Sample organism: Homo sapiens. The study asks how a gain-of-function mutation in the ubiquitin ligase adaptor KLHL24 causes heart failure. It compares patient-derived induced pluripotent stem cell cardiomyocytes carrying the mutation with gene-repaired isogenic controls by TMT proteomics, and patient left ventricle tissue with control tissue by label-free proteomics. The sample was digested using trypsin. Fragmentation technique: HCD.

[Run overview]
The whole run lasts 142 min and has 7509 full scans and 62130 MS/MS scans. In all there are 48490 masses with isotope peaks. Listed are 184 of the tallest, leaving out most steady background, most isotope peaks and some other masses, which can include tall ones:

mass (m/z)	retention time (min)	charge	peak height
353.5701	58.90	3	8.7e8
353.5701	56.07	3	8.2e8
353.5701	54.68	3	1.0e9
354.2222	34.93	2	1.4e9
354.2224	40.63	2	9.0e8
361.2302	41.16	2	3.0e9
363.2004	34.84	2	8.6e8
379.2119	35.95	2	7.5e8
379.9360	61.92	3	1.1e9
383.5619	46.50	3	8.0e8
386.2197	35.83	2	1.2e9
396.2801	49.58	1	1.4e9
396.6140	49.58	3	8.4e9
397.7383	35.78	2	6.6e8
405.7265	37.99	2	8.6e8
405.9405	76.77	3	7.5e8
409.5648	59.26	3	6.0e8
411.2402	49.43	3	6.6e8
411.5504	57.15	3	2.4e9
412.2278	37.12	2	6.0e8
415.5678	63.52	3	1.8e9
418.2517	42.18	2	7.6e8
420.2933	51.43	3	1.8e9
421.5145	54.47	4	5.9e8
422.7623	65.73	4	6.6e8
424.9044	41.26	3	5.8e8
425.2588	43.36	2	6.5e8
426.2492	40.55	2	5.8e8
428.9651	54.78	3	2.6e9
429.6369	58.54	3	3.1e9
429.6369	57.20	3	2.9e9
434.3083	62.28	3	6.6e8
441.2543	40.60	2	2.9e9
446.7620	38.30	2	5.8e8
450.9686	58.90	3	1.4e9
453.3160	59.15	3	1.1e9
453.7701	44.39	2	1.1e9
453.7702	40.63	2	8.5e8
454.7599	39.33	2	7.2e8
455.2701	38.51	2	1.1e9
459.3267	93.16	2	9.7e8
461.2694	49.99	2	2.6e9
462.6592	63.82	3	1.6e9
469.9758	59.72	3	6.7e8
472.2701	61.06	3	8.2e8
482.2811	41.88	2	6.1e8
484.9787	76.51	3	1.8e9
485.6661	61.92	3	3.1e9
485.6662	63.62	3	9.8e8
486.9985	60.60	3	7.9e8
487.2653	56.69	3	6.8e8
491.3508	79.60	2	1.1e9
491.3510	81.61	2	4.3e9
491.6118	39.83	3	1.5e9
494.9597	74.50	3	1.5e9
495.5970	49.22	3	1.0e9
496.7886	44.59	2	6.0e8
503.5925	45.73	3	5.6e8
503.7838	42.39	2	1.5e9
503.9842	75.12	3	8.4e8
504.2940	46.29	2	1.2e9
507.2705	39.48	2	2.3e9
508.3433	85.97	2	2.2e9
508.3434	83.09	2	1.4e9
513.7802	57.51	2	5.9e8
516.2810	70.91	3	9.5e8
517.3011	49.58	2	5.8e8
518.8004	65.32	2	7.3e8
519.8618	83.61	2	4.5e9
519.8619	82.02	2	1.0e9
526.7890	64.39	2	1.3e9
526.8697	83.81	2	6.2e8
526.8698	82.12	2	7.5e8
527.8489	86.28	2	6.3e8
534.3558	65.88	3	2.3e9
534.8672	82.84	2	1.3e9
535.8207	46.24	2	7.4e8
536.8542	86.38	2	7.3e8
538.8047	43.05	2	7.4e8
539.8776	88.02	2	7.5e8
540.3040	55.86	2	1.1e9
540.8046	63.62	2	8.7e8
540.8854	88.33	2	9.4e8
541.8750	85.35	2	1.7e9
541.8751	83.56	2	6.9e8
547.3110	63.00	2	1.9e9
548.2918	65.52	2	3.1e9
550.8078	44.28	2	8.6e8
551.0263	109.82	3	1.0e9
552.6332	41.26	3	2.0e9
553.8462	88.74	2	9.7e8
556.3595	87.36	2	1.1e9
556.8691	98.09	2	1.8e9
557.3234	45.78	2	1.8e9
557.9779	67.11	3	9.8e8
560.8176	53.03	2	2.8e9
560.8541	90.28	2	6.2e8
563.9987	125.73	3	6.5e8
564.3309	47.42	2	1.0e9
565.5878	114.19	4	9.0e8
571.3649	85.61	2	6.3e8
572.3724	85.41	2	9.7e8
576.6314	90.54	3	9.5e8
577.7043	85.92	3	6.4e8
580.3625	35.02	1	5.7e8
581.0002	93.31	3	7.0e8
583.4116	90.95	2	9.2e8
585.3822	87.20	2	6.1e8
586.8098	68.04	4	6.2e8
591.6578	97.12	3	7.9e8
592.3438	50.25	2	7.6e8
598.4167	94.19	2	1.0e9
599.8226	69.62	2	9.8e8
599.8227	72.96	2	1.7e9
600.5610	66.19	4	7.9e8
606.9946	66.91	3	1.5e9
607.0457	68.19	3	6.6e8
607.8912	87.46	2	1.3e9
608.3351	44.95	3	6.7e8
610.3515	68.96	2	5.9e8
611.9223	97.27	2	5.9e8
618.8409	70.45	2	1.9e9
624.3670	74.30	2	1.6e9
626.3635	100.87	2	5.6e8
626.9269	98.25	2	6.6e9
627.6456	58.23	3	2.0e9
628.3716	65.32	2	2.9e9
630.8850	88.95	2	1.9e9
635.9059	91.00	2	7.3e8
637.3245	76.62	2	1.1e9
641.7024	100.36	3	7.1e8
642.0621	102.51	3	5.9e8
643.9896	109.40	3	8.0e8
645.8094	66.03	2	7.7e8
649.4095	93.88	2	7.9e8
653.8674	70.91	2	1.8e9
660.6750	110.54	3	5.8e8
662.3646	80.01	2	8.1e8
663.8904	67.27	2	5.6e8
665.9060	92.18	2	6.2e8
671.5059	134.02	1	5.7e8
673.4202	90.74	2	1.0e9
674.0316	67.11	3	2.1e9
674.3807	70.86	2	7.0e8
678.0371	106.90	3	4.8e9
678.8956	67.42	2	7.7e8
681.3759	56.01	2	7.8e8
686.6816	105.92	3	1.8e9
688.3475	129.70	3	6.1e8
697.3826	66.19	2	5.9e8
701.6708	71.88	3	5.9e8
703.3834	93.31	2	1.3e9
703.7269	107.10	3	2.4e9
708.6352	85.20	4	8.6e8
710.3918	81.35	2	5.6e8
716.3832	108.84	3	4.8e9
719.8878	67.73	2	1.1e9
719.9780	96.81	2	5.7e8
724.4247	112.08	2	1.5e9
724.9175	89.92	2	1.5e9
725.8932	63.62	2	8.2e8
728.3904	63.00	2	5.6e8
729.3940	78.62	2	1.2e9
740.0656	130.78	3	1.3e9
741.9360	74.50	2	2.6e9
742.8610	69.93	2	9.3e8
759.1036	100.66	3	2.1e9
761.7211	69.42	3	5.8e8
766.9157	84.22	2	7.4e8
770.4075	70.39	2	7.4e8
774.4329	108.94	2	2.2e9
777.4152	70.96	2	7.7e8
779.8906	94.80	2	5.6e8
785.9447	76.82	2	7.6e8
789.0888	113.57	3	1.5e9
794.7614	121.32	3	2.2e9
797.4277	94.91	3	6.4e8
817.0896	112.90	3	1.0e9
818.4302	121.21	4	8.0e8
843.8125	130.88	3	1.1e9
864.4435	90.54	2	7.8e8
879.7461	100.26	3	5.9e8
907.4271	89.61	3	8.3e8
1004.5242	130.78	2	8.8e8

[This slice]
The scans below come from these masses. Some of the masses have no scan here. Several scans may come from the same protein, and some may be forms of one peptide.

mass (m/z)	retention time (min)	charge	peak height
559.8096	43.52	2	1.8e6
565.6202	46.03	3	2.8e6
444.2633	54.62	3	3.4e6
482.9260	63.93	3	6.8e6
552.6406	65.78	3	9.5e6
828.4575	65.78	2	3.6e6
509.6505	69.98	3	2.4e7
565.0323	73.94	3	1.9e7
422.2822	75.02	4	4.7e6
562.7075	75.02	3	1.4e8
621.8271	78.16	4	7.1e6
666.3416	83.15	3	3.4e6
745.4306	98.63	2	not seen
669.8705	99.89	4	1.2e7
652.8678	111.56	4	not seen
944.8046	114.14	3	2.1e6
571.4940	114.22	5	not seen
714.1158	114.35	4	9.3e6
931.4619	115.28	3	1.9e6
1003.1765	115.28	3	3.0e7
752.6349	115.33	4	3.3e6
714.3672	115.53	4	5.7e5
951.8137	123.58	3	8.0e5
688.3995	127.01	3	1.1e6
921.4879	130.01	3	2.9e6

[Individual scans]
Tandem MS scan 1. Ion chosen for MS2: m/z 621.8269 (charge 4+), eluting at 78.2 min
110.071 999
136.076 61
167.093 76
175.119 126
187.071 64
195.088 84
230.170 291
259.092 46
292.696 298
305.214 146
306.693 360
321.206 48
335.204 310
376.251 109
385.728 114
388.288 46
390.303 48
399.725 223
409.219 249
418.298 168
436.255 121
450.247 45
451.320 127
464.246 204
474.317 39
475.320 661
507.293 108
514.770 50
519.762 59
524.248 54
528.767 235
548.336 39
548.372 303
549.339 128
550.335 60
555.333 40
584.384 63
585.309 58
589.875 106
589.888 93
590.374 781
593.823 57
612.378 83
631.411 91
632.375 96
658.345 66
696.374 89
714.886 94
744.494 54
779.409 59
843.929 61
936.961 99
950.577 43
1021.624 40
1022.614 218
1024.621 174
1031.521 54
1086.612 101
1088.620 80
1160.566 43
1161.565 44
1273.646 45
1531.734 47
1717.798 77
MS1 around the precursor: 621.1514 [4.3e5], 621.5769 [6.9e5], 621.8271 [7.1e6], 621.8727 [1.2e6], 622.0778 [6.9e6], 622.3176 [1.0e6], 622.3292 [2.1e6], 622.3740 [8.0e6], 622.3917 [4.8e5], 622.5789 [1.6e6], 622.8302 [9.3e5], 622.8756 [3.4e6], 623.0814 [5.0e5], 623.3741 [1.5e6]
Proposed peptide: (tmtpro)-LGHGEEELETEK(tmtpro)DFSR, very strong
Protein: RNA helicase aquarius (AQR, O60306)
Marked peaks:
- Imm-H, 110.071
- int. GH-CO, 167.093
- y1, 175.119
- int. GE, 187.071
- int. GH, 195.088
- int. EE, 259.092
- intact tag, 305.214
- b3++, 306.693
- b4++, 335.204
- a1, 390.303
- b5++, 399.725
- y3, 409.219
- b1, 418.298
- b6++, 464.246
- b2, 475.320
- b7-H2O++, 519.762
- y4, 524.248
- b7++, 528.767
- int. K(tmtpro)D, 548.336
- a3, 584.384
- b8++, 585.309
- y7++, 593.823
- b3, 612.378
- y8++, 658.345
- y9++, 714.886
- y10++, 779.409
- y11++, 843.929
- y13++, 936.961

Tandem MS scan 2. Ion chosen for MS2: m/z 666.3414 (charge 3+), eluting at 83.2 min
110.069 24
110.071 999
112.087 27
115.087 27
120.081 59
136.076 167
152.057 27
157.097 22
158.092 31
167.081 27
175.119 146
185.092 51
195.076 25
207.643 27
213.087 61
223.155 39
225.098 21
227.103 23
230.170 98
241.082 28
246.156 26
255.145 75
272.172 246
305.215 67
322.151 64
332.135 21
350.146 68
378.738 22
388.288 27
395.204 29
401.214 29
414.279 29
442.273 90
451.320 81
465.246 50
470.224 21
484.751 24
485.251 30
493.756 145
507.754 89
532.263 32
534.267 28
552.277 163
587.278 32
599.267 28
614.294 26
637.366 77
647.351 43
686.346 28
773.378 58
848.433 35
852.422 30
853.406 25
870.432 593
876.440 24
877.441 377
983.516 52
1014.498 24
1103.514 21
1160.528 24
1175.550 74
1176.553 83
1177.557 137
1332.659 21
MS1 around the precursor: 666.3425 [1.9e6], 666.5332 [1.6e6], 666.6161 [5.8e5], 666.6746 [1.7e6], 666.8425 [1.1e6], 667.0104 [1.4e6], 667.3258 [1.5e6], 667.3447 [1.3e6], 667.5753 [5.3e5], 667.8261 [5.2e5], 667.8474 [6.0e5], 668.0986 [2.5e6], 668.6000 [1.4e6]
Proposed peptide: (tmtpro)-C(cam)SLPDHLPSVGEEPR, very strong
Protein: Choline/ethanolamine kinase (CHKB, Q9Y259)
Marked peaks:
- Imm-H, 110.071
- Imm-R-NH3, 112.087
- int. VG, 157.097
- y1-NH3, 158.092
- int. PS-H2O, 167.081
- y1, 175.119
- int. PS, 185.092
- int. PD, 213.087
- int. EP, 227.103
- y2-NH3, 255.145
- y2, 272.172
- intact tag, 305.215
- int. PDH, 350.146
- y3, 401.214
- b1, 465.246
- int. PSVGE, 470.224
- b6++, 507.754
- b2-H2O, 534.267
- b2, 552.277
- y5, 587.278
- int. PSVGEE, 599.267
- a3, 637.366
- b3-H2O, 647.351
- y6, 686.346
- y7, 773.378
- y8-H2O, 852.422
- y8-NH3, 853.406
- y8, 870.432
- b5, 877.441
- y9, 983.516
- b6, 1014.498
- y12, 1332.659

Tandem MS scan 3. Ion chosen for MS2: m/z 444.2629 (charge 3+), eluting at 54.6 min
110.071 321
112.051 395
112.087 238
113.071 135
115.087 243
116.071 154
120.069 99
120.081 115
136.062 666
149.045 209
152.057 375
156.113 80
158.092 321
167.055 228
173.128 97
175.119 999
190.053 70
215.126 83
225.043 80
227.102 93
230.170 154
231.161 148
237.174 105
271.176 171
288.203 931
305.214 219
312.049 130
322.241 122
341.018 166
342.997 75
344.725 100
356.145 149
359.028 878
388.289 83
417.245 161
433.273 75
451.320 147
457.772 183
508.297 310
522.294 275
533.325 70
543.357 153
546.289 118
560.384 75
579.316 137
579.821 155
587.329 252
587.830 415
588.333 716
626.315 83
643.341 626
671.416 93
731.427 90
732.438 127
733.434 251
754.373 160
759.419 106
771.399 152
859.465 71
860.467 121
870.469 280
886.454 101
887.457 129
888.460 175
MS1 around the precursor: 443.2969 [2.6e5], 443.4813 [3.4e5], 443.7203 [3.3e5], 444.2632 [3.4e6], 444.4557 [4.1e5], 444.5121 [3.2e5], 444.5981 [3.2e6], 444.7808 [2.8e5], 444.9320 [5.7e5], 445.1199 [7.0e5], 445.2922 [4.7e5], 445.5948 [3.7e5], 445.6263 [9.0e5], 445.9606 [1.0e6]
Proposed peptide: (tmtpro)-RVQPEELR, very strong
Protein: Choline/ethanolamine kinase (CHKB, Q9Y259)
Marked peaks:
- Imm-R-NH3, 112.087
- y1-NH3, 158.092
- y1, 175.119
- b1++, 231.161
- y2-NH3, 271.176
- y2, 288.203
- intact tag, 305.214
- b3++, 344.725
- int. PEE, 356.145
- y3, 417.245
- b5++, 457.772
- b6++, 522.294
- b2-NH3, 543.357
- y4, 546.289
- b2, 560.384
- y5-NH3, 626.315
- y5, 643.341
- b3-NH3, 671.416
- y6-NH3, 754.373
- y6, 771.399
- y7, 870.469

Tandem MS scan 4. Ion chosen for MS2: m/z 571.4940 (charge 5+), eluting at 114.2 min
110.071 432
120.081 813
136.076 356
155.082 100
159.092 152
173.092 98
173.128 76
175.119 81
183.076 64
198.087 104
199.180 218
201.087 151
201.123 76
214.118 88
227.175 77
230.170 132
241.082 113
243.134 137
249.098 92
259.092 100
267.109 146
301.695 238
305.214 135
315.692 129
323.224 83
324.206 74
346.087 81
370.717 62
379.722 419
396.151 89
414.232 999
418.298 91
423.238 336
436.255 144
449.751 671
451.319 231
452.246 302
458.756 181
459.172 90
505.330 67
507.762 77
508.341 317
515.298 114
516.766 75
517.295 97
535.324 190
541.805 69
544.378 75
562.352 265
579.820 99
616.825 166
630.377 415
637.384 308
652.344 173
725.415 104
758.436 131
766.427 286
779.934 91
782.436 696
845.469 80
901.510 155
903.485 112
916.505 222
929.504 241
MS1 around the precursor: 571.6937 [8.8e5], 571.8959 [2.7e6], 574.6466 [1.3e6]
Proposed peptide: (tmtpro)-C(cam)ELQAALEEAEASLEHEEGK(tmtpro) at M+2, weak; (tmtpro)-C(cam)EIQAALEEAEASLEHEEGK(tmtpro) at M+2, weak
Protein: Myosin-2 (MYH2, Q9UKX2) (or a close relative)
Marked peaks for the leading candidate:
- Imm-H, 110.071
- intact tag, 305.214
- y1, 451.319
- y5++, 452.246
- y6-H2O++, 507.762
- y2, 508.341
- y6++, 516.766
- y8++, 616.825
- y3, 637.384
- y9++, 652.344
- y4, 766.427
- y5, 903.485

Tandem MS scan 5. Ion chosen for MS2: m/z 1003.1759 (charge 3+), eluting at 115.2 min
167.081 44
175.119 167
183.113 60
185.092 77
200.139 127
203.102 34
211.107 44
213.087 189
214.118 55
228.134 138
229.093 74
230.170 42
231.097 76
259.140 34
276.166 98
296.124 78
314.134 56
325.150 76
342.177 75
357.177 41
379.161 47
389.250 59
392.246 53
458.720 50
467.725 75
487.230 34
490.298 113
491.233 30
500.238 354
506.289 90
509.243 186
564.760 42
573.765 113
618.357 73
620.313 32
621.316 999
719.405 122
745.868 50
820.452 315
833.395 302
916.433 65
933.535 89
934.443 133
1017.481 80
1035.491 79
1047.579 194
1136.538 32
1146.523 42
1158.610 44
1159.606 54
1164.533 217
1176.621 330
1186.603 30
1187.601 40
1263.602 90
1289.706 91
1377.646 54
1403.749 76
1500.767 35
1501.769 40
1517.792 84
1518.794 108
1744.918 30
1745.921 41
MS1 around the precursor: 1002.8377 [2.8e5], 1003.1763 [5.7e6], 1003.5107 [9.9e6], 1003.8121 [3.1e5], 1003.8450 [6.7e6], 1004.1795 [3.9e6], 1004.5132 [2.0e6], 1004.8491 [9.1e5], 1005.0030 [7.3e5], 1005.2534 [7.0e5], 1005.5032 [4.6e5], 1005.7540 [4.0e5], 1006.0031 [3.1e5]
Proposed peptide: (tmtpro)-SNDPDTTEVNLNNIENITTQTLTR, very strong
Protein: Leiomodin-2 (LMOD2, Q6P5Q4)
Marked peaks:
- y1, 175.119
- int. DP-CO, 185.092
- int. NL-CO, 200.139
- int. TT, 203.102
- int. DP, 213.087
- int. VN, 214.118
- int. NL, 228.134
- int. NN, 229.093
- int. TE, 231.097
- y2-NH3, 259.140
- y2, 276.166
- int. PDT-H2O, 296.124
- int. PDT, 314.134
- int. NLN, 342.177
- int. NIE, 357.177
- y3, 389.250
- b1, 392.246
- y4, 490.298
- b2, 506.289
- y5, 618.357
- b3, 621.316
- y6, 719.405
- y7, 820.452
- b5, 833.395
- b6-H2O, 916.433
- y8, 933.535
- b6, 934.443
- b7-H2O, 1017.481
- b7, 1035.491
- y9, 1047.579
- a8, 1136.538
- b8-H2O, 1146.523
- y10-H2O, 1158.610
- y10-H2O M+1, 1159.606
- b8, 1164.533
- y10, 1176.621
- b9, 1263.602
- y11, 1289.706
- b10, 1377.646
- y12, 1403.749
- y13-NH3, 1500.767
- y13-NH3 M+1, 1501.769
- y13, 1517.792
- y13 M+1, 1518.794
- y15, 1744.918
- y15 M+1, 1745.921

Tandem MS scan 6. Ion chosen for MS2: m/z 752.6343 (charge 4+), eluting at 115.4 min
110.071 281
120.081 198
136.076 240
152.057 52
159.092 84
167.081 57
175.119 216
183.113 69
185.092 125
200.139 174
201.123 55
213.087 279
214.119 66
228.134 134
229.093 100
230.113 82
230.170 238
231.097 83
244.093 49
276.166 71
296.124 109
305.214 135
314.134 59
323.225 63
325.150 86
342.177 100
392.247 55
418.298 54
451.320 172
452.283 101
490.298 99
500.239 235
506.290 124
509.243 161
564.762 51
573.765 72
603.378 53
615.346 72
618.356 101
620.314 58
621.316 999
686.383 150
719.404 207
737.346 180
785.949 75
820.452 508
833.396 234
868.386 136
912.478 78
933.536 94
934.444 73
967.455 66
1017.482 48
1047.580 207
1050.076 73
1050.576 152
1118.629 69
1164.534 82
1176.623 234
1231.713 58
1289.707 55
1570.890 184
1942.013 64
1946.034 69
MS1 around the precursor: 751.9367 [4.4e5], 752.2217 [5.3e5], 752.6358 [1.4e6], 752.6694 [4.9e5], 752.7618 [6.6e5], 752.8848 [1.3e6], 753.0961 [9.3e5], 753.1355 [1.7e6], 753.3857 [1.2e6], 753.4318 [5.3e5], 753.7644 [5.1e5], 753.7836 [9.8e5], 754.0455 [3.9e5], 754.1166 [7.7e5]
Same neutral mass as scan 5, at another charge and at about the same time. Recurring here: scan 5's y4, y5, y6, y7, y8, y9, y10 and y11.
Proposed peptide: (tmtpro)-SNDPDTTEVNLNNIENITTQTLTR, very strong
Protein: Leiomodin-2 (LMOD2, Q6P5Q4)
Marked peaks:
- y1, 175.119
- y2, 276.166
- int. PDT-H2O, 296.124
- intact tag, 305.214
- int. PDT, 314.134
- int. NLN, 342.177
- b1, 392.247
- y4, 490.298
- b2, 506.290
- y5, 618.356
- b3, 621.316
- y6, 719.404
- y7, 820.452
- b5, 833.396
- y8, 933.536
- b6, 934.444
- b7-H2O, 1017.482
- y9, 1047.580
- b8, 1164.534
- y10, 1176.623
- y11, 1289.707

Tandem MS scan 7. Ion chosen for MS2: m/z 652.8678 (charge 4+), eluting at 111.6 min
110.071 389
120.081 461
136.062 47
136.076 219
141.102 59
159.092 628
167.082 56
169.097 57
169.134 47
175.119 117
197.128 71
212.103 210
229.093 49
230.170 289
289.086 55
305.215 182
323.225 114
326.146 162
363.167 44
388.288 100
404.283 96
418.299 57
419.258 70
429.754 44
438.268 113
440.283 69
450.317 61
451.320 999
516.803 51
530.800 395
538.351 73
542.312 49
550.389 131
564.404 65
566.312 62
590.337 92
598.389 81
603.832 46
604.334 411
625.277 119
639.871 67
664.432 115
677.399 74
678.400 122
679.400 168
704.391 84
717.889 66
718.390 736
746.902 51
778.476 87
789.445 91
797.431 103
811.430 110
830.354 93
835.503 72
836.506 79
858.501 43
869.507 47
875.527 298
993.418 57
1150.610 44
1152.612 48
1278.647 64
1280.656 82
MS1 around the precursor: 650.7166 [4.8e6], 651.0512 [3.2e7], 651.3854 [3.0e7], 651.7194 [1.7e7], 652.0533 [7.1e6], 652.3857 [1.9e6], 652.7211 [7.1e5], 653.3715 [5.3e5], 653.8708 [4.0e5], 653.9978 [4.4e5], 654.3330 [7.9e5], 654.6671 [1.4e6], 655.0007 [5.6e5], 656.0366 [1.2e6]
Proposed peptide: unassigned

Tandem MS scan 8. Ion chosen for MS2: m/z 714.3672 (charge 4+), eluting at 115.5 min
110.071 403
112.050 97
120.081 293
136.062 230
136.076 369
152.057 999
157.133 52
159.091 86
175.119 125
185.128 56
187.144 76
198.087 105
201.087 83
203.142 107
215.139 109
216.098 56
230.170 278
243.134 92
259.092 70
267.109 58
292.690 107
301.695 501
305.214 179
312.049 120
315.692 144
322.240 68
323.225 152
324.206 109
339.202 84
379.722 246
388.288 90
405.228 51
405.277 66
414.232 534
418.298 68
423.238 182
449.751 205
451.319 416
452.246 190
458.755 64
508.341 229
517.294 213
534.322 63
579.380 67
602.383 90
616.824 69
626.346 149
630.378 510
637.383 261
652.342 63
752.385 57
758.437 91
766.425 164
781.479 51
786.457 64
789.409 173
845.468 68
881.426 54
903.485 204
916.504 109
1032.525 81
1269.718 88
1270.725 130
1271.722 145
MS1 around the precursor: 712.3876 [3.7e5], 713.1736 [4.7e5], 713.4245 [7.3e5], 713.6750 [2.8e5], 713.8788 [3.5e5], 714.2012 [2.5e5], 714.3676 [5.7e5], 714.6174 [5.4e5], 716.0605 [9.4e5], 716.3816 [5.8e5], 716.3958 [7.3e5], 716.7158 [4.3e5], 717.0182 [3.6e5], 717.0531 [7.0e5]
Proposed peptide: (tmtpro)-M(ox)ELQSALEEAEASLEHEEGK(tmtpro), moderate; (tmtpro)-C(cam)ELQAALEEAEASLEHEEGK(tmtpro) at M+3, very weak; (tmtpro)-C(cam)EIQAALEEAEASLEHEEGK(tmtpro) at M+3, very weak
Protein: Myosin-7 (MYH7, P12883), if the peptide is right
Marked peaks for the leading candidate:
- Imm-H, 110.071
- intact tag, 305.214
- y1, 451.319
- b1, 452.246
- y2, 508.341
- b2-CH4SO, 517.294
- y8++, 616.824
- b3-CH4SO, 630.378
- y3, 637.383
- y9++, 652.342
- y11++, 752.385
- b4-CH4SO, 758.437
- y4, 766.425
- b5-CH4SO, 845.468
- y13++, 881.426
- y5, 903.485
- b6-CH4SO, 916.504
- y6, 1032.525

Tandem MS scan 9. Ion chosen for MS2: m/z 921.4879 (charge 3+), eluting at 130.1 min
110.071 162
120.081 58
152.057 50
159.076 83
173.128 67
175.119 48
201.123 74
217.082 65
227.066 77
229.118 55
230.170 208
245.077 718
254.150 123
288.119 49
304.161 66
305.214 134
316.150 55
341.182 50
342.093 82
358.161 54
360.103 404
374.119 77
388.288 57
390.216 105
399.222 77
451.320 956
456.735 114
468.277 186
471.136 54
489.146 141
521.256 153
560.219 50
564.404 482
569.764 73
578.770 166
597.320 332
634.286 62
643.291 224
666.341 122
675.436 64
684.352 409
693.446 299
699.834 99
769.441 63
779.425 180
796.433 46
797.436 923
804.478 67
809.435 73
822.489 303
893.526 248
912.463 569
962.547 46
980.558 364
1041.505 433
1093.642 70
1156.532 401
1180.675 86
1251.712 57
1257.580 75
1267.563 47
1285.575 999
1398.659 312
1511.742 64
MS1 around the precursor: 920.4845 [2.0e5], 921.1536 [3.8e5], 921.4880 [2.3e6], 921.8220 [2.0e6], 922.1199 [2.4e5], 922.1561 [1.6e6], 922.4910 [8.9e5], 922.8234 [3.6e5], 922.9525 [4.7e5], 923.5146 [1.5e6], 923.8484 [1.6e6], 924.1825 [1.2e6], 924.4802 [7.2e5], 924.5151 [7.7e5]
Proposed peptide: (tmtpro)-YESIDEDELLASLSAEELK(tmtpro), very strong
Protein: Leiomodin-2 (LMOD2, Q6P5Q4)
Marked peaks:
- int. AS, 159.076
- int. SI-CO, 173.128
- int. SI, 201.123
- int. ES, 217.082
- int. DE-H2O, 227.066
- int. ID, 229.118
- int. DE, 245.077
- int. SAE, 288.119
- intact tag, 305.214
- int. SID, 316.150
- int. DED-H2O, 342.093
- int. IDE, 358.161
- int. DED, 360.103
- int. EDE, 374.119
- y1, 451.320
- b1, 468.277
- int. DEDE, 489.146
- y2, 564.404
- b2, 597.320
- b3-H2O, 666.341
- y3-H2O, 675.436
- b3, 684.352
- y3, 693.446
- a4, 769.441
- b4-H2O, 779.425
- b4, 797.436
- y4-H2O, 804.478
- y4, 822.489
- y5, 893.526
- b5, 912.463
- y6-H2O, 962.547
- y6, 980.558
- b6, 1041.505
- y7, 1093.642
- b7, 1156.532
- y8, 1180.675
- y9, 1251.712
- a8, 1257.580
- b8-H2O, 1267.563
- b8, 1285.575
- b9, 1398.659
- b10, 1511.742

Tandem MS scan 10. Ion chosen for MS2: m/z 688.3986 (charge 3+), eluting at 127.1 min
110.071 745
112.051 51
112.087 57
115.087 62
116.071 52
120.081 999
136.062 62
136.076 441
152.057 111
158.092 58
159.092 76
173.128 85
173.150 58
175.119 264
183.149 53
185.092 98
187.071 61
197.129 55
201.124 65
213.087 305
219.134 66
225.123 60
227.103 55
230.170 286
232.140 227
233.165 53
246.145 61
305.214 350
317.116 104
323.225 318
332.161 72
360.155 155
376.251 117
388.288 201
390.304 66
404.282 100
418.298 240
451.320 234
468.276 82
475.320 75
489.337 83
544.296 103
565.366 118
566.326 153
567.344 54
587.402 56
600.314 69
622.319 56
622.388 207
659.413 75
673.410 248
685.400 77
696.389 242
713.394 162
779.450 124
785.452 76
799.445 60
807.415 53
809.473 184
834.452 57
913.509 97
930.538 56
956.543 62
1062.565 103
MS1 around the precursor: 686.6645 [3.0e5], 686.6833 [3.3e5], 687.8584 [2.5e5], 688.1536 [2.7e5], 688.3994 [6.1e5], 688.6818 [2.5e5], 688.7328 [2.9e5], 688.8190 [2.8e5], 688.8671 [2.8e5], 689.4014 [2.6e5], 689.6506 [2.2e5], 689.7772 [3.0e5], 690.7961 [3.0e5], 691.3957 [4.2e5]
Proposed peptide: (tmtpro)-LFGYQK(tmtpro)PDFLLN, very strong
Protein: Carbohydrate sulfotransferase 10 (CHST10, O43529)
Marked peaks:
- Imm-F, 120.081
- Imm-Y, 136.076
- y2, 246.145
- intact tag, 305.214
- int. PDF, 360.155
- a1, 390.304
- b1, 418.298
- b2, 565.366
- b3, 622.388
- b6++, 673.410
- b8++, 779.450
- b4, 785.452
- b5, 913.509

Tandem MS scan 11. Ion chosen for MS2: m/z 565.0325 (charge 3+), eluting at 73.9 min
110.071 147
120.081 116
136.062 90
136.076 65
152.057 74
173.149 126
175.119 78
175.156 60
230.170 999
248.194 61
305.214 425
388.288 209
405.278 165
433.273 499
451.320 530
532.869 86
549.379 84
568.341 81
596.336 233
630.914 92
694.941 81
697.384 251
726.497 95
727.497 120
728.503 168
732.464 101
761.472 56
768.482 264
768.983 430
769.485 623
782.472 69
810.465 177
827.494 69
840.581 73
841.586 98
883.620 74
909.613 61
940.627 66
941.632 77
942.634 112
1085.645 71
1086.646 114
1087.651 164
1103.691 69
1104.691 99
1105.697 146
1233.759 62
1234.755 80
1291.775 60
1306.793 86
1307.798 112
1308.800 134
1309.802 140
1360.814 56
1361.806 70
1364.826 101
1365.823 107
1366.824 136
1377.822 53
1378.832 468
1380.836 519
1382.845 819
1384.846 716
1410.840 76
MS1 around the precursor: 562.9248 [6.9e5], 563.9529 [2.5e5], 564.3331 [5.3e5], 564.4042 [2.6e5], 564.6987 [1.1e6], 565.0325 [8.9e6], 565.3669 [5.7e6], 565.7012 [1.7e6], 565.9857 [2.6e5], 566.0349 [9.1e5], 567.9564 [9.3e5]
Proposed peptide: (tmtpro)-SFGTLK(tmtpro)K(tmtpro), strong
Protein: Putative N-acetylated-alpha-linked acidic dipeptidase (FOLH1B, Q9HBA9) (or a close relative)
Marked peaks:
- Imm-F, 120.081
- intact tag, 305.214
- y1, 451.320
- y4++, 549.379
- a3, 568.341
- b3, 596.336
- b4, 697.384
- a5, 782.472
- b5, 810.465
- y2, 883.620

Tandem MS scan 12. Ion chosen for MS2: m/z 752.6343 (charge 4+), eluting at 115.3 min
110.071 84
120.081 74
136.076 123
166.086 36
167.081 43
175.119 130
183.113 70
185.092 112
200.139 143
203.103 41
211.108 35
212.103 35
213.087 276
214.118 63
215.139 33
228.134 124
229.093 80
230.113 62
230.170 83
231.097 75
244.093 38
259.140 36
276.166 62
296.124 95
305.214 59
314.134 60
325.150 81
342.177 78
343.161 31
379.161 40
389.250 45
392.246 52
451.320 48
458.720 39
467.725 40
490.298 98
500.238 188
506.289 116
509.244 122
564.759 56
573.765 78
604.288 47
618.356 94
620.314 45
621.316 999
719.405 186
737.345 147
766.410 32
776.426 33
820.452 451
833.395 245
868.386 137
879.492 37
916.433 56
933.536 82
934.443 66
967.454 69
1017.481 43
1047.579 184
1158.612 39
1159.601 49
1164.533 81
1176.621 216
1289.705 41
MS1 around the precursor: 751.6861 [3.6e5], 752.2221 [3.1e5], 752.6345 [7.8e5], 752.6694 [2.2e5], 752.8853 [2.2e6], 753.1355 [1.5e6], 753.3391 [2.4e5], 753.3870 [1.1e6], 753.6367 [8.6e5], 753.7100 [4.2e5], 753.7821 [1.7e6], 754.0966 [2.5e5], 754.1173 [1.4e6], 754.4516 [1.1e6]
The same precursor as scan 6 and at about the same time. The peaks in common include that scan's y4, y5, y6, y7, y8, y9, y10 and y11.
Proposed peptide: (tmtpro)-SNDPDTTEVNLNNIENITTQTLTR, very strong
Protein: Leiomodin-2 (LMOD2, Q6P5Q4)
Marked peaks:
- y1, 175.119
- int. DP-CO, 185.092
- int. NL-CO, 200.139
- int. TT, 203.103
- int. TQ-H2O, 212.103
- int. DP, 213.087
- int. VN, 214.118
- int. IT, 215.139
- int. NL, 228.134
- int. NN, 229.093
- int. TQ, 230.113
- int. TE, 231.097
- int. EN, 244.093
- y2-NH3, 259.140
- y2, 276.166
- int. PDT-H2O, 296.124
- intact tag, 305.214
- int. PDT, 314.134
- int. EVN-H2O, 325.150
- int. NLN, 342.177
- int. EVN, 343.161
- y3, 389.250
- b1, 392.246
- y4, 490.298
- b2, 506.289
- b3-NH3, 604.288
- y5, 618.356
- b3, 621.316
- y6, 719.405
- y7, 820.452
- b5, 833.395
- b6-H2O, 916.433
- y8, 933.536
- b6, 934.443
- b7-H2O, 1017.481
- y9, 1047.579
- y10-H2O, 1158.612
- y10-NH3, 1159.601
- b8, 1164.533
- y10, 1176.621
- y11, 1289.705

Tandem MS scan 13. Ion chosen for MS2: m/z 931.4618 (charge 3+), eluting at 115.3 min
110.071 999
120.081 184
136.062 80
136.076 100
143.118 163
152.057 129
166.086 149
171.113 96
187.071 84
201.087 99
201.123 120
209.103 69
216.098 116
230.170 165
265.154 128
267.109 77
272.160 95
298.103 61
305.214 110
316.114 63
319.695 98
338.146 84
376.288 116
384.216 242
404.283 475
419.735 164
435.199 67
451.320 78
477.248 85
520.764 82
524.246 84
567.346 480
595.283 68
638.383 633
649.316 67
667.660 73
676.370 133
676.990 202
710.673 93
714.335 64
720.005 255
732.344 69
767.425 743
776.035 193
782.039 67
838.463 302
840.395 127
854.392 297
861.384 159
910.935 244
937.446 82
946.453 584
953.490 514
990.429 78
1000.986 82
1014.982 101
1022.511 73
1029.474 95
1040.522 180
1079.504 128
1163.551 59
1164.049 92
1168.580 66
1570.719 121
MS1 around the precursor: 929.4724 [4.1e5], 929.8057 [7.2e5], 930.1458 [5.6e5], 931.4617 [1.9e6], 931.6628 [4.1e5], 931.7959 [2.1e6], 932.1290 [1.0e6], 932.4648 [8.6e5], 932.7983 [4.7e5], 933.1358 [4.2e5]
Proposed peptide: (tmtpro)-VYAEADSQESADHLAHEVSLAVF, very strong
Protein: Phosphoacetylglucosamine mutase (PGM3, O95394)
Marked peaks:
- Imm-H, 110.071
- Imm-F, 120.081
- Imm-Y, 136.076
- int. AV-CO, 143.118
- y1, 166.086
- int. AV, 171.113
- int. AD, 187.071
- int. AE, 201.087
- int. SL, 201.123
- int. AH, 209.103
- int. SQ, 216.098
- y2, 265.154
- int. HE, 267.109
- int. SLA, 272.160
- int. EAD-H2O, 298.103
- intact tag, 305.214
- int. EAD, 316.114
- int. AHE, 338.146
- a1, 376.288
- b1, 404.283
- b2, 567.346
- b3, 638.383
- b4, 767.425
- b5, 838.463
- b13++, 854.392
- b14++, 910.935
- b15-H2O++, 937.446
- b15++, 946.453
- b6, 953.490
- b16++, 1014.982
- b7-H2O, 1022.511
- b7, 1040.522
- b17++, 1079.504
- b19-H2O++, 1163.551
- b19-NH3++, 1164.049
- b8, 1168.580
- b12, 1570.719

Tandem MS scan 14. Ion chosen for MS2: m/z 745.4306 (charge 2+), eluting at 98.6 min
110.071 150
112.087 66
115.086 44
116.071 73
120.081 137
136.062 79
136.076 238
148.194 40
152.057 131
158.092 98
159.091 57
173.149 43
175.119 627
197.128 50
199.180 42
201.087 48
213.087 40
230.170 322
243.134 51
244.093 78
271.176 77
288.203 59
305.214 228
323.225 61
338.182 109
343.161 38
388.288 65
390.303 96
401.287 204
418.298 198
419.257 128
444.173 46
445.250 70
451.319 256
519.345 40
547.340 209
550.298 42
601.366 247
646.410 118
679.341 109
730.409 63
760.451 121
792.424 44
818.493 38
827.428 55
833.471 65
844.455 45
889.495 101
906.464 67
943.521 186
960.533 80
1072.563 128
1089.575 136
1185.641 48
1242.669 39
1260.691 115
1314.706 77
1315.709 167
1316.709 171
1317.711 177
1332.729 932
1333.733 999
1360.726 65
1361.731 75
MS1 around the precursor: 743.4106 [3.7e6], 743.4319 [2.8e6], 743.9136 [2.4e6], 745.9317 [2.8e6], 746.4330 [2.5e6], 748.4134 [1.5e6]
Proposed peptide: (tmtpro)-LEVNEAELLR, very strong
Protein: Caveolae-associated protein 1 (CAVIN1, Q6NZI2)
Marked peaks:
- Imm-R-NH3, 112.087
- y1-NH3, 158.092
- y1, 175.119
- y2-NH3, 271.176
- y2, 288.203
- intact tag, 305.214
- int. EVN, 343.161
- a1, 390.303
- y3, 401.287
- b1, 418.298
- int. NEAE, 444.173
- a2, 519.345
- b2, 547.340
- y5, 601.366
- b3, 646.410
- y6, 730.409
- b4, 760.451
- y7-NH3, 827.428
- y7, 844.455
- b5, 889.495
- y8, 943.521
- b6, 960.533
- y9, 1072.563
- b7, 1089.575
- b8-NH3, 1185.641

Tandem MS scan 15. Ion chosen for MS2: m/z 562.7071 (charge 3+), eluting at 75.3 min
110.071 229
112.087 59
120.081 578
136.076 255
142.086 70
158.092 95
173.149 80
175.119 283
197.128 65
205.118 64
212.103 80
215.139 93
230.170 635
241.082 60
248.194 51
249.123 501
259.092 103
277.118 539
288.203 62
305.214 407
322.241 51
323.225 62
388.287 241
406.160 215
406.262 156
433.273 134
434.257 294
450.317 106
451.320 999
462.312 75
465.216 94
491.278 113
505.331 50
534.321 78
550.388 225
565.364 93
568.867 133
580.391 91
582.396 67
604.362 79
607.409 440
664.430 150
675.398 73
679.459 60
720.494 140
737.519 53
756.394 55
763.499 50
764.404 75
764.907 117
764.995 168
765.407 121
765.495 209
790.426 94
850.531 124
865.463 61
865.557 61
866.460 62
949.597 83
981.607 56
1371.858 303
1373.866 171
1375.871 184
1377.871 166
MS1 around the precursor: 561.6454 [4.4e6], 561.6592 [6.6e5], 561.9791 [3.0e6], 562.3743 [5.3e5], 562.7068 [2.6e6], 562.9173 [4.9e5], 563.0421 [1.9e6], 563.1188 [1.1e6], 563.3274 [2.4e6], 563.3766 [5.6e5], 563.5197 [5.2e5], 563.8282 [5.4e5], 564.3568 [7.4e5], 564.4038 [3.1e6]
Proposed peptide: (tmtpro)-K(tmtpro)VSVNVK(tmtpro), very strong
Protein: Caveolae-associated protein 1 (CAVIN1, Q6NZI2)
Marked peaks:
- intact tag, 305.214
- y1, 451.320
- b3++, 462.312
- y2, 550.388
- b5++, 568.867
- y3, 664.430
- b1, 737.519
- y4, 763.499
- y5, 850.531
- y6, 949.597

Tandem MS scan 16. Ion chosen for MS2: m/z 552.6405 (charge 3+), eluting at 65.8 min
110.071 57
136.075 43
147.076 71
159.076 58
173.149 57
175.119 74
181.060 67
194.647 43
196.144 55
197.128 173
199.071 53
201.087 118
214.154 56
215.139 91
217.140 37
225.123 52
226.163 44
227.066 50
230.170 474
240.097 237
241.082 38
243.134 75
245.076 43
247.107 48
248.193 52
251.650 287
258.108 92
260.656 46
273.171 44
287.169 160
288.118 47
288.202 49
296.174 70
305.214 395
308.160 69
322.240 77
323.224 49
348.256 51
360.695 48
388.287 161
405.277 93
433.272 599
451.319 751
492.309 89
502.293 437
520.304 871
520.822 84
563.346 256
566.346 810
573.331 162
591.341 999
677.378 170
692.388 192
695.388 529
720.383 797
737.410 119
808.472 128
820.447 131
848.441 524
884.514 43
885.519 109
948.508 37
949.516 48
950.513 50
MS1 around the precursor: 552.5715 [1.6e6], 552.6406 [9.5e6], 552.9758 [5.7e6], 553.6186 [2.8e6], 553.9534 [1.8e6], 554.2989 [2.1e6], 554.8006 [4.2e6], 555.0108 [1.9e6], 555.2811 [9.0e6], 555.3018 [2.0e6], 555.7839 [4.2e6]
Proposed peptide: (tmtpro)-QSAEQLEDK(tmtpro), very strong
Protein: Phosphoacetylglucosamine mutase (PGM3, O95394)
Marked peaks:
- int. SA, 159.076
- int. AE, 201.087
- int. LE-CO, 215.139
- int. LE-H2O, 225.123
- y1++, 226.163
- int. ED-H2O, 227.066
- int. EQ-H2O, 240.097
- int. LE, 243.134
- int. ED, 245.076
- int. EQ, 258.108
- int. SAE, 288.118
- intact tag, 305.214
- a1, 405.277
- b1, 433.272
- y1, 451.319
- a2, 492.309
- b2-H2O, 502.293
- b2, 520.304
- a3, 563.346
- y2, 566.346
- b3-H2O, 573.331
- b3, 591.341
- y3-H2O, 677.378
- a4, 692.388
- y3, 695.388
- b4, 720.383
- y4, 808.472
- a5, 820.447
- b5, 848.441

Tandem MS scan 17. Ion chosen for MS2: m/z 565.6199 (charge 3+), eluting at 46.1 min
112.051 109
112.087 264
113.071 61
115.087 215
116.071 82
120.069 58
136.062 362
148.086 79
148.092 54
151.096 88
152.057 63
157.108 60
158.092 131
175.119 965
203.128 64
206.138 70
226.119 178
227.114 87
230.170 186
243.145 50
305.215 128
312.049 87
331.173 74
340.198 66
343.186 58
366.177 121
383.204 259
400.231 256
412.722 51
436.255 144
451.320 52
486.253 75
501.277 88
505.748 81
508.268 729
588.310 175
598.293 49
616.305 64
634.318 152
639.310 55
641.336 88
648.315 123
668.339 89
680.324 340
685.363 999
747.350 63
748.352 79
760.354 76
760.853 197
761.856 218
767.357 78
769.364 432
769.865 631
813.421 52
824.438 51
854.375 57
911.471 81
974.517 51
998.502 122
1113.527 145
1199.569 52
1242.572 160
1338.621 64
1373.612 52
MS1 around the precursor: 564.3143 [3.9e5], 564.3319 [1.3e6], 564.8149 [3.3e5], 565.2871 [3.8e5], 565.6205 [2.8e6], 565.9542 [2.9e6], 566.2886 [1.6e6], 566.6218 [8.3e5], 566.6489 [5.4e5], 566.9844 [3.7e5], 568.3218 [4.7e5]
Proposed peptide: (tmtpro)-MEDSSRPSTPQR, very strong
Protein: Leiomodin-2 (LMOD2, Q6P5Q4)
Marked peaks:
- Imm-R-NH3, 112.087
- y1-H2O, 157.108
- y1-NH3, 158.092
- y1, 175.119
- int. PQ, 226.119
- intact tag, 305.215
- int. SSR, 331.173
- y6++, 343.186
- y3-NH3, 383.204
- y3, 400.231
- y7-NH3++, 412.722
- b1, 436.255
- y4, 501.277
- b6++, 505.748
- y9++, 508.268
- y5, 588.310
- b9-H2O++, 639.310
- b9++, 648.315
- y6-NH3, 668.339
- b3, 680.324
- y6, 685.363
- b4, 767.357
- y7-NH3, 824.438
- y8-NH3, 911.471
- y9-NH3, 998.502
- y10-NH3, 1113.527
- y11-NH3, 1242.572

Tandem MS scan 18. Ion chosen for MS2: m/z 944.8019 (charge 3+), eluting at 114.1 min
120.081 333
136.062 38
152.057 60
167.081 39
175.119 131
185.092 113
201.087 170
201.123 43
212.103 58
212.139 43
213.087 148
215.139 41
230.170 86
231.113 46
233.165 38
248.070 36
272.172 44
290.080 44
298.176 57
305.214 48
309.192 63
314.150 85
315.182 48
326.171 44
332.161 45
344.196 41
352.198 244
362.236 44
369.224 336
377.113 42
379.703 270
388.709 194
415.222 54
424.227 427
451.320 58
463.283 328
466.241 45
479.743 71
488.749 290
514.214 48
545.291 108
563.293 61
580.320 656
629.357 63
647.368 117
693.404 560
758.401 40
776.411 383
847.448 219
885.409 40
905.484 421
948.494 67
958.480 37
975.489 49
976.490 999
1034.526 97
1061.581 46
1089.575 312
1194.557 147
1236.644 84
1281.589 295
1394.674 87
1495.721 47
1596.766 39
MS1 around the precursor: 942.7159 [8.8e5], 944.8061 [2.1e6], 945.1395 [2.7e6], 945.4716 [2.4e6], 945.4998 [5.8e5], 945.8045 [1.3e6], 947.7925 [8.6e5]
Proposed peptide: (tmtpro)-GTPSEAEIFTTLSC(cam)EPDIPNPPR, very strong
Protein: Fibronectin type-III domain-containing protein 3A (FNDC3A, Q9Y2H6)
Marked peaks:
- Imm-F, 120.081
- int. PS-H2O, 167.081
- y1, 175.119
- int. PS, 185.092
- int. EA, 201.087
- int. LS, 201.123
- int. PN, 212.103
- int. PD, 213.087
- int. TL, 215.139
- int. SC(cam), 248.070
- y2, 272.172
- int. C(cam)E, 290.080
- intact tag, 305.214
- int. PDI, 326.171
- y3-NH3, 352.198
- b1, 362.236
- y3, 369.224
- int. SC(cam)E, 377.113
- b2, 463.283
- y4-NH3, 466.241
- int. PSEAE, 514.214
- y5-NH3, 563.293
- y5, 580.320
- b4-H2O, 629.357
- b4, 647.368
- y6, 693.404
- b5-H2O, 758.401
- b5, 776.411
- b6, 847.448
- y8, 905.484
- a7, 948.494
- b7-H2O, 958.480
- b7, 976.490
- y9, 1034.526
- a8, 1061.581
- b8, 1089.575
- y10, 1194.557
- b9, 1236.644
- y11, 1281.589
- y12, 1394.674
- y13, 1495.721
- y14, 1596.766

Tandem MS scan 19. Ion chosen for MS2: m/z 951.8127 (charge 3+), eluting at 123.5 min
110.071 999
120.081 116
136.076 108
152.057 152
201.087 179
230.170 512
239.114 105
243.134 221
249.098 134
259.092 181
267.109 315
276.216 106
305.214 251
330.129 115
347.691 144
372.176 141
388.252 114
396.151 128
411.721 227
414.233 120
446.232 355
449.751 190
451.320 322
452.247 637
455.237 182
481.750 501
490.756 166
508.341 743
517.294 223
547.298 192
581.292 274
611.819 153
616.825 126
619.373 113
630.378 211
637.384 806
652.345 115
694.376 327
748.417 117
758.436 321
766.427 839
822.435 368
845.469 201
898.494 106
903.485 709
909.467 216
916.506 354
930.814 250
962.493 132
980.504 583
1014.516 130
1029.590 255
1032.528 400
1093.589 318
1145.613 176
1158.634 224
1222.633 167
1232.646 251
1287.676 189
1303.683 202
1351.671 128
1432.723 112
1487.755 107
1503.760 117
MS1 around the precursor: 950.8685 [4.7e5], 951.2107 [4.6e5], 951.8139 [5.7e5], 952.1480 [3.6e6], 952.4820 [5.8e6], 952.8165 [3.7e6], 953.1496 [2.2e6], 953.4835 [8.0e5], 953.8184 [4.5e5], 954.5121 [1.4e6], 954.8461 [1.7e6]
Proposed peptide: (tmtpro)-C(cam)ELQAALEEAEASLEHEEGK(tmtpro) at M+2, weak; (tmtpro)-C(cam)EIQAALEEAEASLEHEEGK(tmtpro) at M+2, weak; (tmtpro)-C(cam)ELQ(deam)AALEEAEASLEHEEGK(tmtpro) at M+1, very weak
Protein: Myosin-2 (MYH2, Q9UKX2) (or a close relative)
Marked peaks for the leading candidate:
- Imm-H, 110.071
- int. EA, 201.087
- int. EH-CO, 239.114
- int. EL, 243.134
- int. EH-H2O, 249.098
- int. EE, 259.092
- int. EH, 267.109
- intact tag, 305.214
- int. EEA, 330.129
- int. LEE, 372.176
- int. EHE, 396.151
- y1, 451.320
- y5++, 452.247
- y2, 508.341
- y8++, 616.825
- y3-H2O, 619.373
- y3, 637.384
- y9++, 652.345
- y4-H2O, 748.417
- y4, 766.427
- y5, 903.485
- y6-H2O, 1014.516
- y6, 1032.528
- y7, 1145.613
- y8, 1232.646
- y9, 1303.683
- y10, 1432.723
- y11, 1503.760

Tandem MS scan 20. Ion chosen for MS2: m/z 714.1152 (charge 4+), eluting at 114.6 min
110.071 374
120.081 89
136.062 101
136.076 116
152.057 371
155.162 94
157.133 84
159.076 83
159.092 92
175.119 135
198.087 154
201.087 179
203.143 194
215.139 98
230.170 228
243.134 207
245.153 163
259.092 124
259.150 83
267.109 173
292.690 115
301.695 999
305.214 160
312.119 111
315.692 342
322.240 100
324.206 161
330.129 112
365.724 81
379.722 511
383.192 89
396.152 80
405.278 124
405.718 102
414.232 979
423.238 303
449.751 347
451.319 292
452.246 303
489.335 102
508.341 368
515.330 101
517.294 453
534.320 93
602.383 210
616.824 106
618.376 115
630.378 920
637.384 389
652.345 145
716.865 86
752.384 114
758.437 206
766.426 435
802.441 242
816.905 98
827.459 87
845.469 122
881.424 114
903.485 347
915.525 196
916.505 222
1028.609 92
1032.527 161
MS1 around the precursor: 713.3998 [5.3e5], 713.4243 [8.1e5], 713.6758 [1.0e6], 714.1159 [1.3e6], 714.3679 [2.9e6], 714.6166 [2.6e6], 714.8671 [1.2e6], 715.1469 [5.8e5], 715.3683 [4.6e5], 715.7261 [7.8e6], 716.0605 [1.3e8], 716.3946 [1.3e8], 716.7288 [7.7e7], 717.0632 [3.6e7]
Proposed peptide: (tmtpro)-C(cam)ELQAALEEAEASLEHEEGK(tmtpro) at M+2, weak; (tmtpro)-C(cam)EIQAALEEAEASLEHEEGK(tmtpro) at M+2, weak
Protein: Myosin-2 (MYH2, Q9UKX2) (or a close relative)
Marked peaks for the leading candidate:
- Imm-H, 110.071
- intact tag, 305.214
- int. EEA-H2O, 312.119
- int. EEA, 330.129
- int. EHE, 396.152
- y1, 451.319
- y5++, 452.246
- y2, 508.341
- y8++, 616.824
- y3, 637.384
- y9++, 652.345
- y10++, 716.865
- y11++, 752.384
- y4, 766.426
- y12++, 816.905
- y13++, 881.424
- y5, 903.485
- y6, 1032.527

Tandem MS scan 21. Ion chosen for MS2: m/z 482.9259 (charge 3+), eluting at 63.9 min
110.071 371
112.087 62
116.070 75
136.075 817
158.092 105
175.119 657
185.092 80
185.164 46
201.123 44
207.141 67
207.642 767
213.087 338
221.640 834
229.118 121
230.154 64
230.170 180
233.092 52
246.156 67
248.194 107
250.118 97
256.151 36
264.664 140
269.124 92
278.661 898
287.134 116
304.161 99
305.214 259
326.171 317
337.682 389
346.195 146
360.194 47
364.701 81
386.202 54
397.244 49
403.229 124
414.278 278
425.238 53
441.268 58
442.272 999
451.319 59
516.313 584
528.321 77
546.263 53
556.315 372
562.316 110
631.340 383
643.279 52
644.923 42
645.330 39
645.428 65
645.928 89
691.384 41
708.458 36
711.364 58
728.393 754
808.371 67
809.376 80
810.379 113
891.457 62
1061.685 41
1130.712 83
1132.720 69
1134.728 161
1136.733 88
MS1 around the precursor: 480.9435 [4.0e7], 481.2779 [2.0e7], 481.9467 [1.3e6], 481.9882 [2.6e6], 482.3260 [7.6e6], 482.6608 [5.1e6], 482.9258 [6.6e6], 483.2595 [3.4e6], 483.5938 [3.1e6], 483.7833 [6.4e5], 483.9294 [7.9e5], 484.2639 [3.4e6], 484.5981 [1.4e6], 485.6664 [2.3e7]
Proposed peptide: (tmtpro)-HNYPDLVER, very strong
Protein: Opioid growth factor receptor (OGFR, Q9NZT2)
Marked peaks:
- Imm-H, 110.071
- Imm-R-NH3, 112.087
- Imm-Y, 136.075
- y1-NH3, 158.092
- y1, 175.119
- int. PD-CO, 185.092
- int. DL-CO, 201.123
- int. PD, 213.087
- b1++, 221.640
- int. DL, 229.118
- b2++, 278.661
- y2-NH3, 287.134
- y2, 304.161
- intact tag, 305.214
- int. PDL, 326.171
- b3++, 360.194
- y6++, 364.701
- y3-NH3, 386.202
- y3, 403.229
- a1, 414.278
- int. PDLV, 425.238
- b1, 442.272
- y4, 516.313
- a2, 528.321
- b2, 556.315
- y5, 631.340
- a3, 691.384
- y6-NH3, 711.364
- y6, 728.393
- y7, 891.457

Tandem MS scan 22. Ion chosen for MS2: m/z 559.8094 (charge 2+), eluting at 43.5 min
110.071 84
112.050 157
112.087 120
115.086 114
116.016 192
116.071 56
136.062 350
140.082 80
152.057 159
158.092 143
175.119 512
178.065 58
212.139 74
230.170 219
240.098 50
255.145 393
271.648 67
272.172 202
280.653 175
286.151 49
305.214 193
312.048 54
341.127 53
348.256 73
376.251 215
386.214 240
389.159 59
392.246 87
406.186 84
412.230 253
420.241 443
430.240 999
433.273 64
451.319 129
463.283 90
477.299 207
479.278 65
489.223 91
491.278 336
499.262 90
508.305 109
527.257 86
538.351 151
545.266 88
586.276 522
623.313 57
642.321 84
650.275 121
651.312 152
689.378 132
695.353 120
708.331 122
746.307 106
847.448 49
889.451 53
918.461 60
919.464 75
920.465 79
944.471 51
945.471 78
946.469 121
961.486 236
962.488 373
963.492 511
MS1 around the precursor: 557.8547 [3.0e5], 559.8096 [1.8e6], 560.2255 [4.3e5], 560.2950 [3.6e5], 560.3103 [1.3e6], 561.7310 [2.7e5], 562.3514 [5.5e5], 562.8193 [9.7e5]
Proposed peptide: unidentified

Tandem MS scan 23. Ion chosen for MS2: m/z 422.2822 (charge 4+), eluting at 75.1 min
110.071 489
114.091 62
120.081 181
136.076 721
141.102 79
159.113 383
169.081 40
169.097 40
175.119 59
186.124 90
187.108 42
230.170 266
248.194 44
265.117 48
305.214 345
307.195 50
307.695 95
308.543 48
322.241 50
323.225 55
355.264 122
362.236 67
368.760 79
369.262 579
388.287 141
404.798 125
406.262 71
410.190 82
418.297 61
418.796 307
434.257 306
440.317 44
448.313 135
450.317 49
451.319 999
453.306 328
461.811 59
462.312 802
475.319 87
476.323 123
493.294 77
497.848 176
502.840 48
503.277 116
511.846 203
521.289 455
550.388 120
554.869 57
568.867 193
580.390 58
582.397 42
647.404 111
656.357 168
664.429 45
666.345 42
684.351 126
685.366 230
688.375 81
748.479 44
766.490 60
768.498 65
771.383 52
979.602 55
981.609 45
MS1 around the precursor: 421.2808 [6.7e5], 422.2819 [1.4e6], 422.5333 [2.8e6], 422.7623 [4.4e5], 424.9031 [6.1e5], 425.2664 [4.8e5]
The same neutral mass as scan 15, at another charge and at about the same time. Recurring here: that scan's b3++, b5++, y1, y2 and y3.
Proposed peptide: (tmtpro)-K(tmtpro)VSVNVK(tmtpro), very strong
Protein: Caveolae-associated protein 1 (CAVIN1, Q6NZI2)
Marked peaks:
- intact tag, 305.214
- b1++, 369.262
- b2++, 418.796
- y1, 451.319
- b3-H2O++, 453.306
- b3++, 462.312
- b4-H2O++, 502.840
- b4++, 511.846
- y2, 550.388
- b5++, 568.867
- y3-NH3, 647.404
- y3, 664.429

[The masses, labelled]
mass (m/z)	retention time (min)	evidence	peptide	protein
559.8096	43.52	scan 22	unknown	-
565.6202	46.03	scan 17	(tmtpro)-MEDSSRPSTPQR	LMOD2
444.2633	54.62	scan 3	(tmtpro)-RVQPEELR	CHKB
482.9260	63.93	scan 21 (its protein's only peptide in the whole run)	(tmtpro)-HNYPDLVER	OGFR (rests on one peptide)
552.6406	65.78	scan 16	(tmtpro)-QSAEQLEDK(tmtpro)	PGM3
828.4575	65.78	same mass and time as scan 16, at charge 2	(tmtpro)-QSAEQLEDK(tmtpro)	PGM3
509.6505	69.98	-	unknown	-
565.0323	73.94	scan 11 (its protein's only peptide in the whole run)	(tmtpro)-SFGTLK(tmtpro)K(tmtpro)	FOLH1B (or a close relative) (rests on one peptide)
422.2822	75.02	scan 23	(tmtpro)-K(tmtpro)VSVNVK(tmtpro)	CAVIN1
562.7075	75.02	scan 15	(tmtpro)-K(tmtpro)VSVNVK(tmtpro)	CAVIN1
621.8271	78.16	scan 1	(tmtpro)-LGHGEEELETEK(tmtpro)DFSR	AQR
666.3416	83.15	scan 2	(tmtpro)-C(cam)SLPDHLPSVGEEPR	CHKB
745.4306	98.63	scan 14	(tmtpro)-LEVNEAELLR	CAVIN1
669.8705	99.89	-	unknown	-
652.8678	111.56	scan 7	unknown	-
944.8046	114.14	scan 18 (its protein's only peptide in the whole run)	(tmtpro)-GTPSEAEIFTTLSC(cam)EPDIPNPPR	FNDC3A (rests on one peptide)
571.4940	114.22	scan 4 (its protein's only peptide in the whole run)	(tmtpro)-C(cam)ELQAALEEAEASLEHEEGK(tmtpro) at M+2 (I or L uncertain)	MYH2 (or a close relative) (rests on one peptide)
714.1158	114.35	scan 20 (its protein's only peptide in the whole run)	(tmtpro)-C(cam)ELQAALEEAEASLEHEEGK(tmtpro) at M+2 (I or L uncertain)	MYH2 (or a close relative) (rests on one peptide)
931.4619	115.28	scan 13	(tmtpro)-VYAEADSQESADHLAHEVSLAVF	PGM3
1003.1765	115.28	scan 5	(tmtpro)-SNDPDTTEVNLNNIENITTQTLTR	LMOD2
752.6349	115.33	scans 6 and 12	(tmtpro)-SNDPDTTEVNLNNIENITTQTLTR	LMOD2
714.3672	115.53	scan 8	(tmtpro)-M(ox)ELQSALEEAEASLEHEEGK(tmtpro) (uncertain)	MYH7, if the peptide is right
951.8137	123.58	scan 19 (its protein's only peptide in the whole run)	(tmtpro)-C(cam)ELQAALEEAEASLEHEEGK(tmtpro) at M+2 (I or L uncertain)	MYH2 (or a close relative) (rests on one peptide)
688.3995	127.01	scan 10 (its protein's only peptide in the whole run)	(tmtpro)-LFGYQK(tmtpro)PDFLLN	CHST10 (rests on one peptide)
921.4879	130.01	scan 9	(tmtpro)-YESIDEDELLASLSAEELK(tmtpro)	LMOD2

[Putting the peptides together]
- Scans 2 and 3: 2 peptides of Choline/ethanolamine kinase (CHKB, Q9Y259). These scans cover residues 63-70 and 85-99 of its 395 residues.
- Scans 5, 6, 9, 12 and 17: 3 peptides of Leiomodin-2 (LMOD2, Q6P5Q4). These scans cover residues 13-31, 208-231 and 508-519 of its 547 residues.
- Scans 13 and 16: 2 peptides of Phosphoacetylglucosamine mutase (PGM3, O95394). These scans cover residues 389-397 and 506-528 of its 542 residues.
- Scans 14, 15 and 23: 2 peptides of Caveolae-associated protein 1 (CAVIN1, Q6NZI2). These scans cover residues 116-122 and 138-147 of its 390 residues.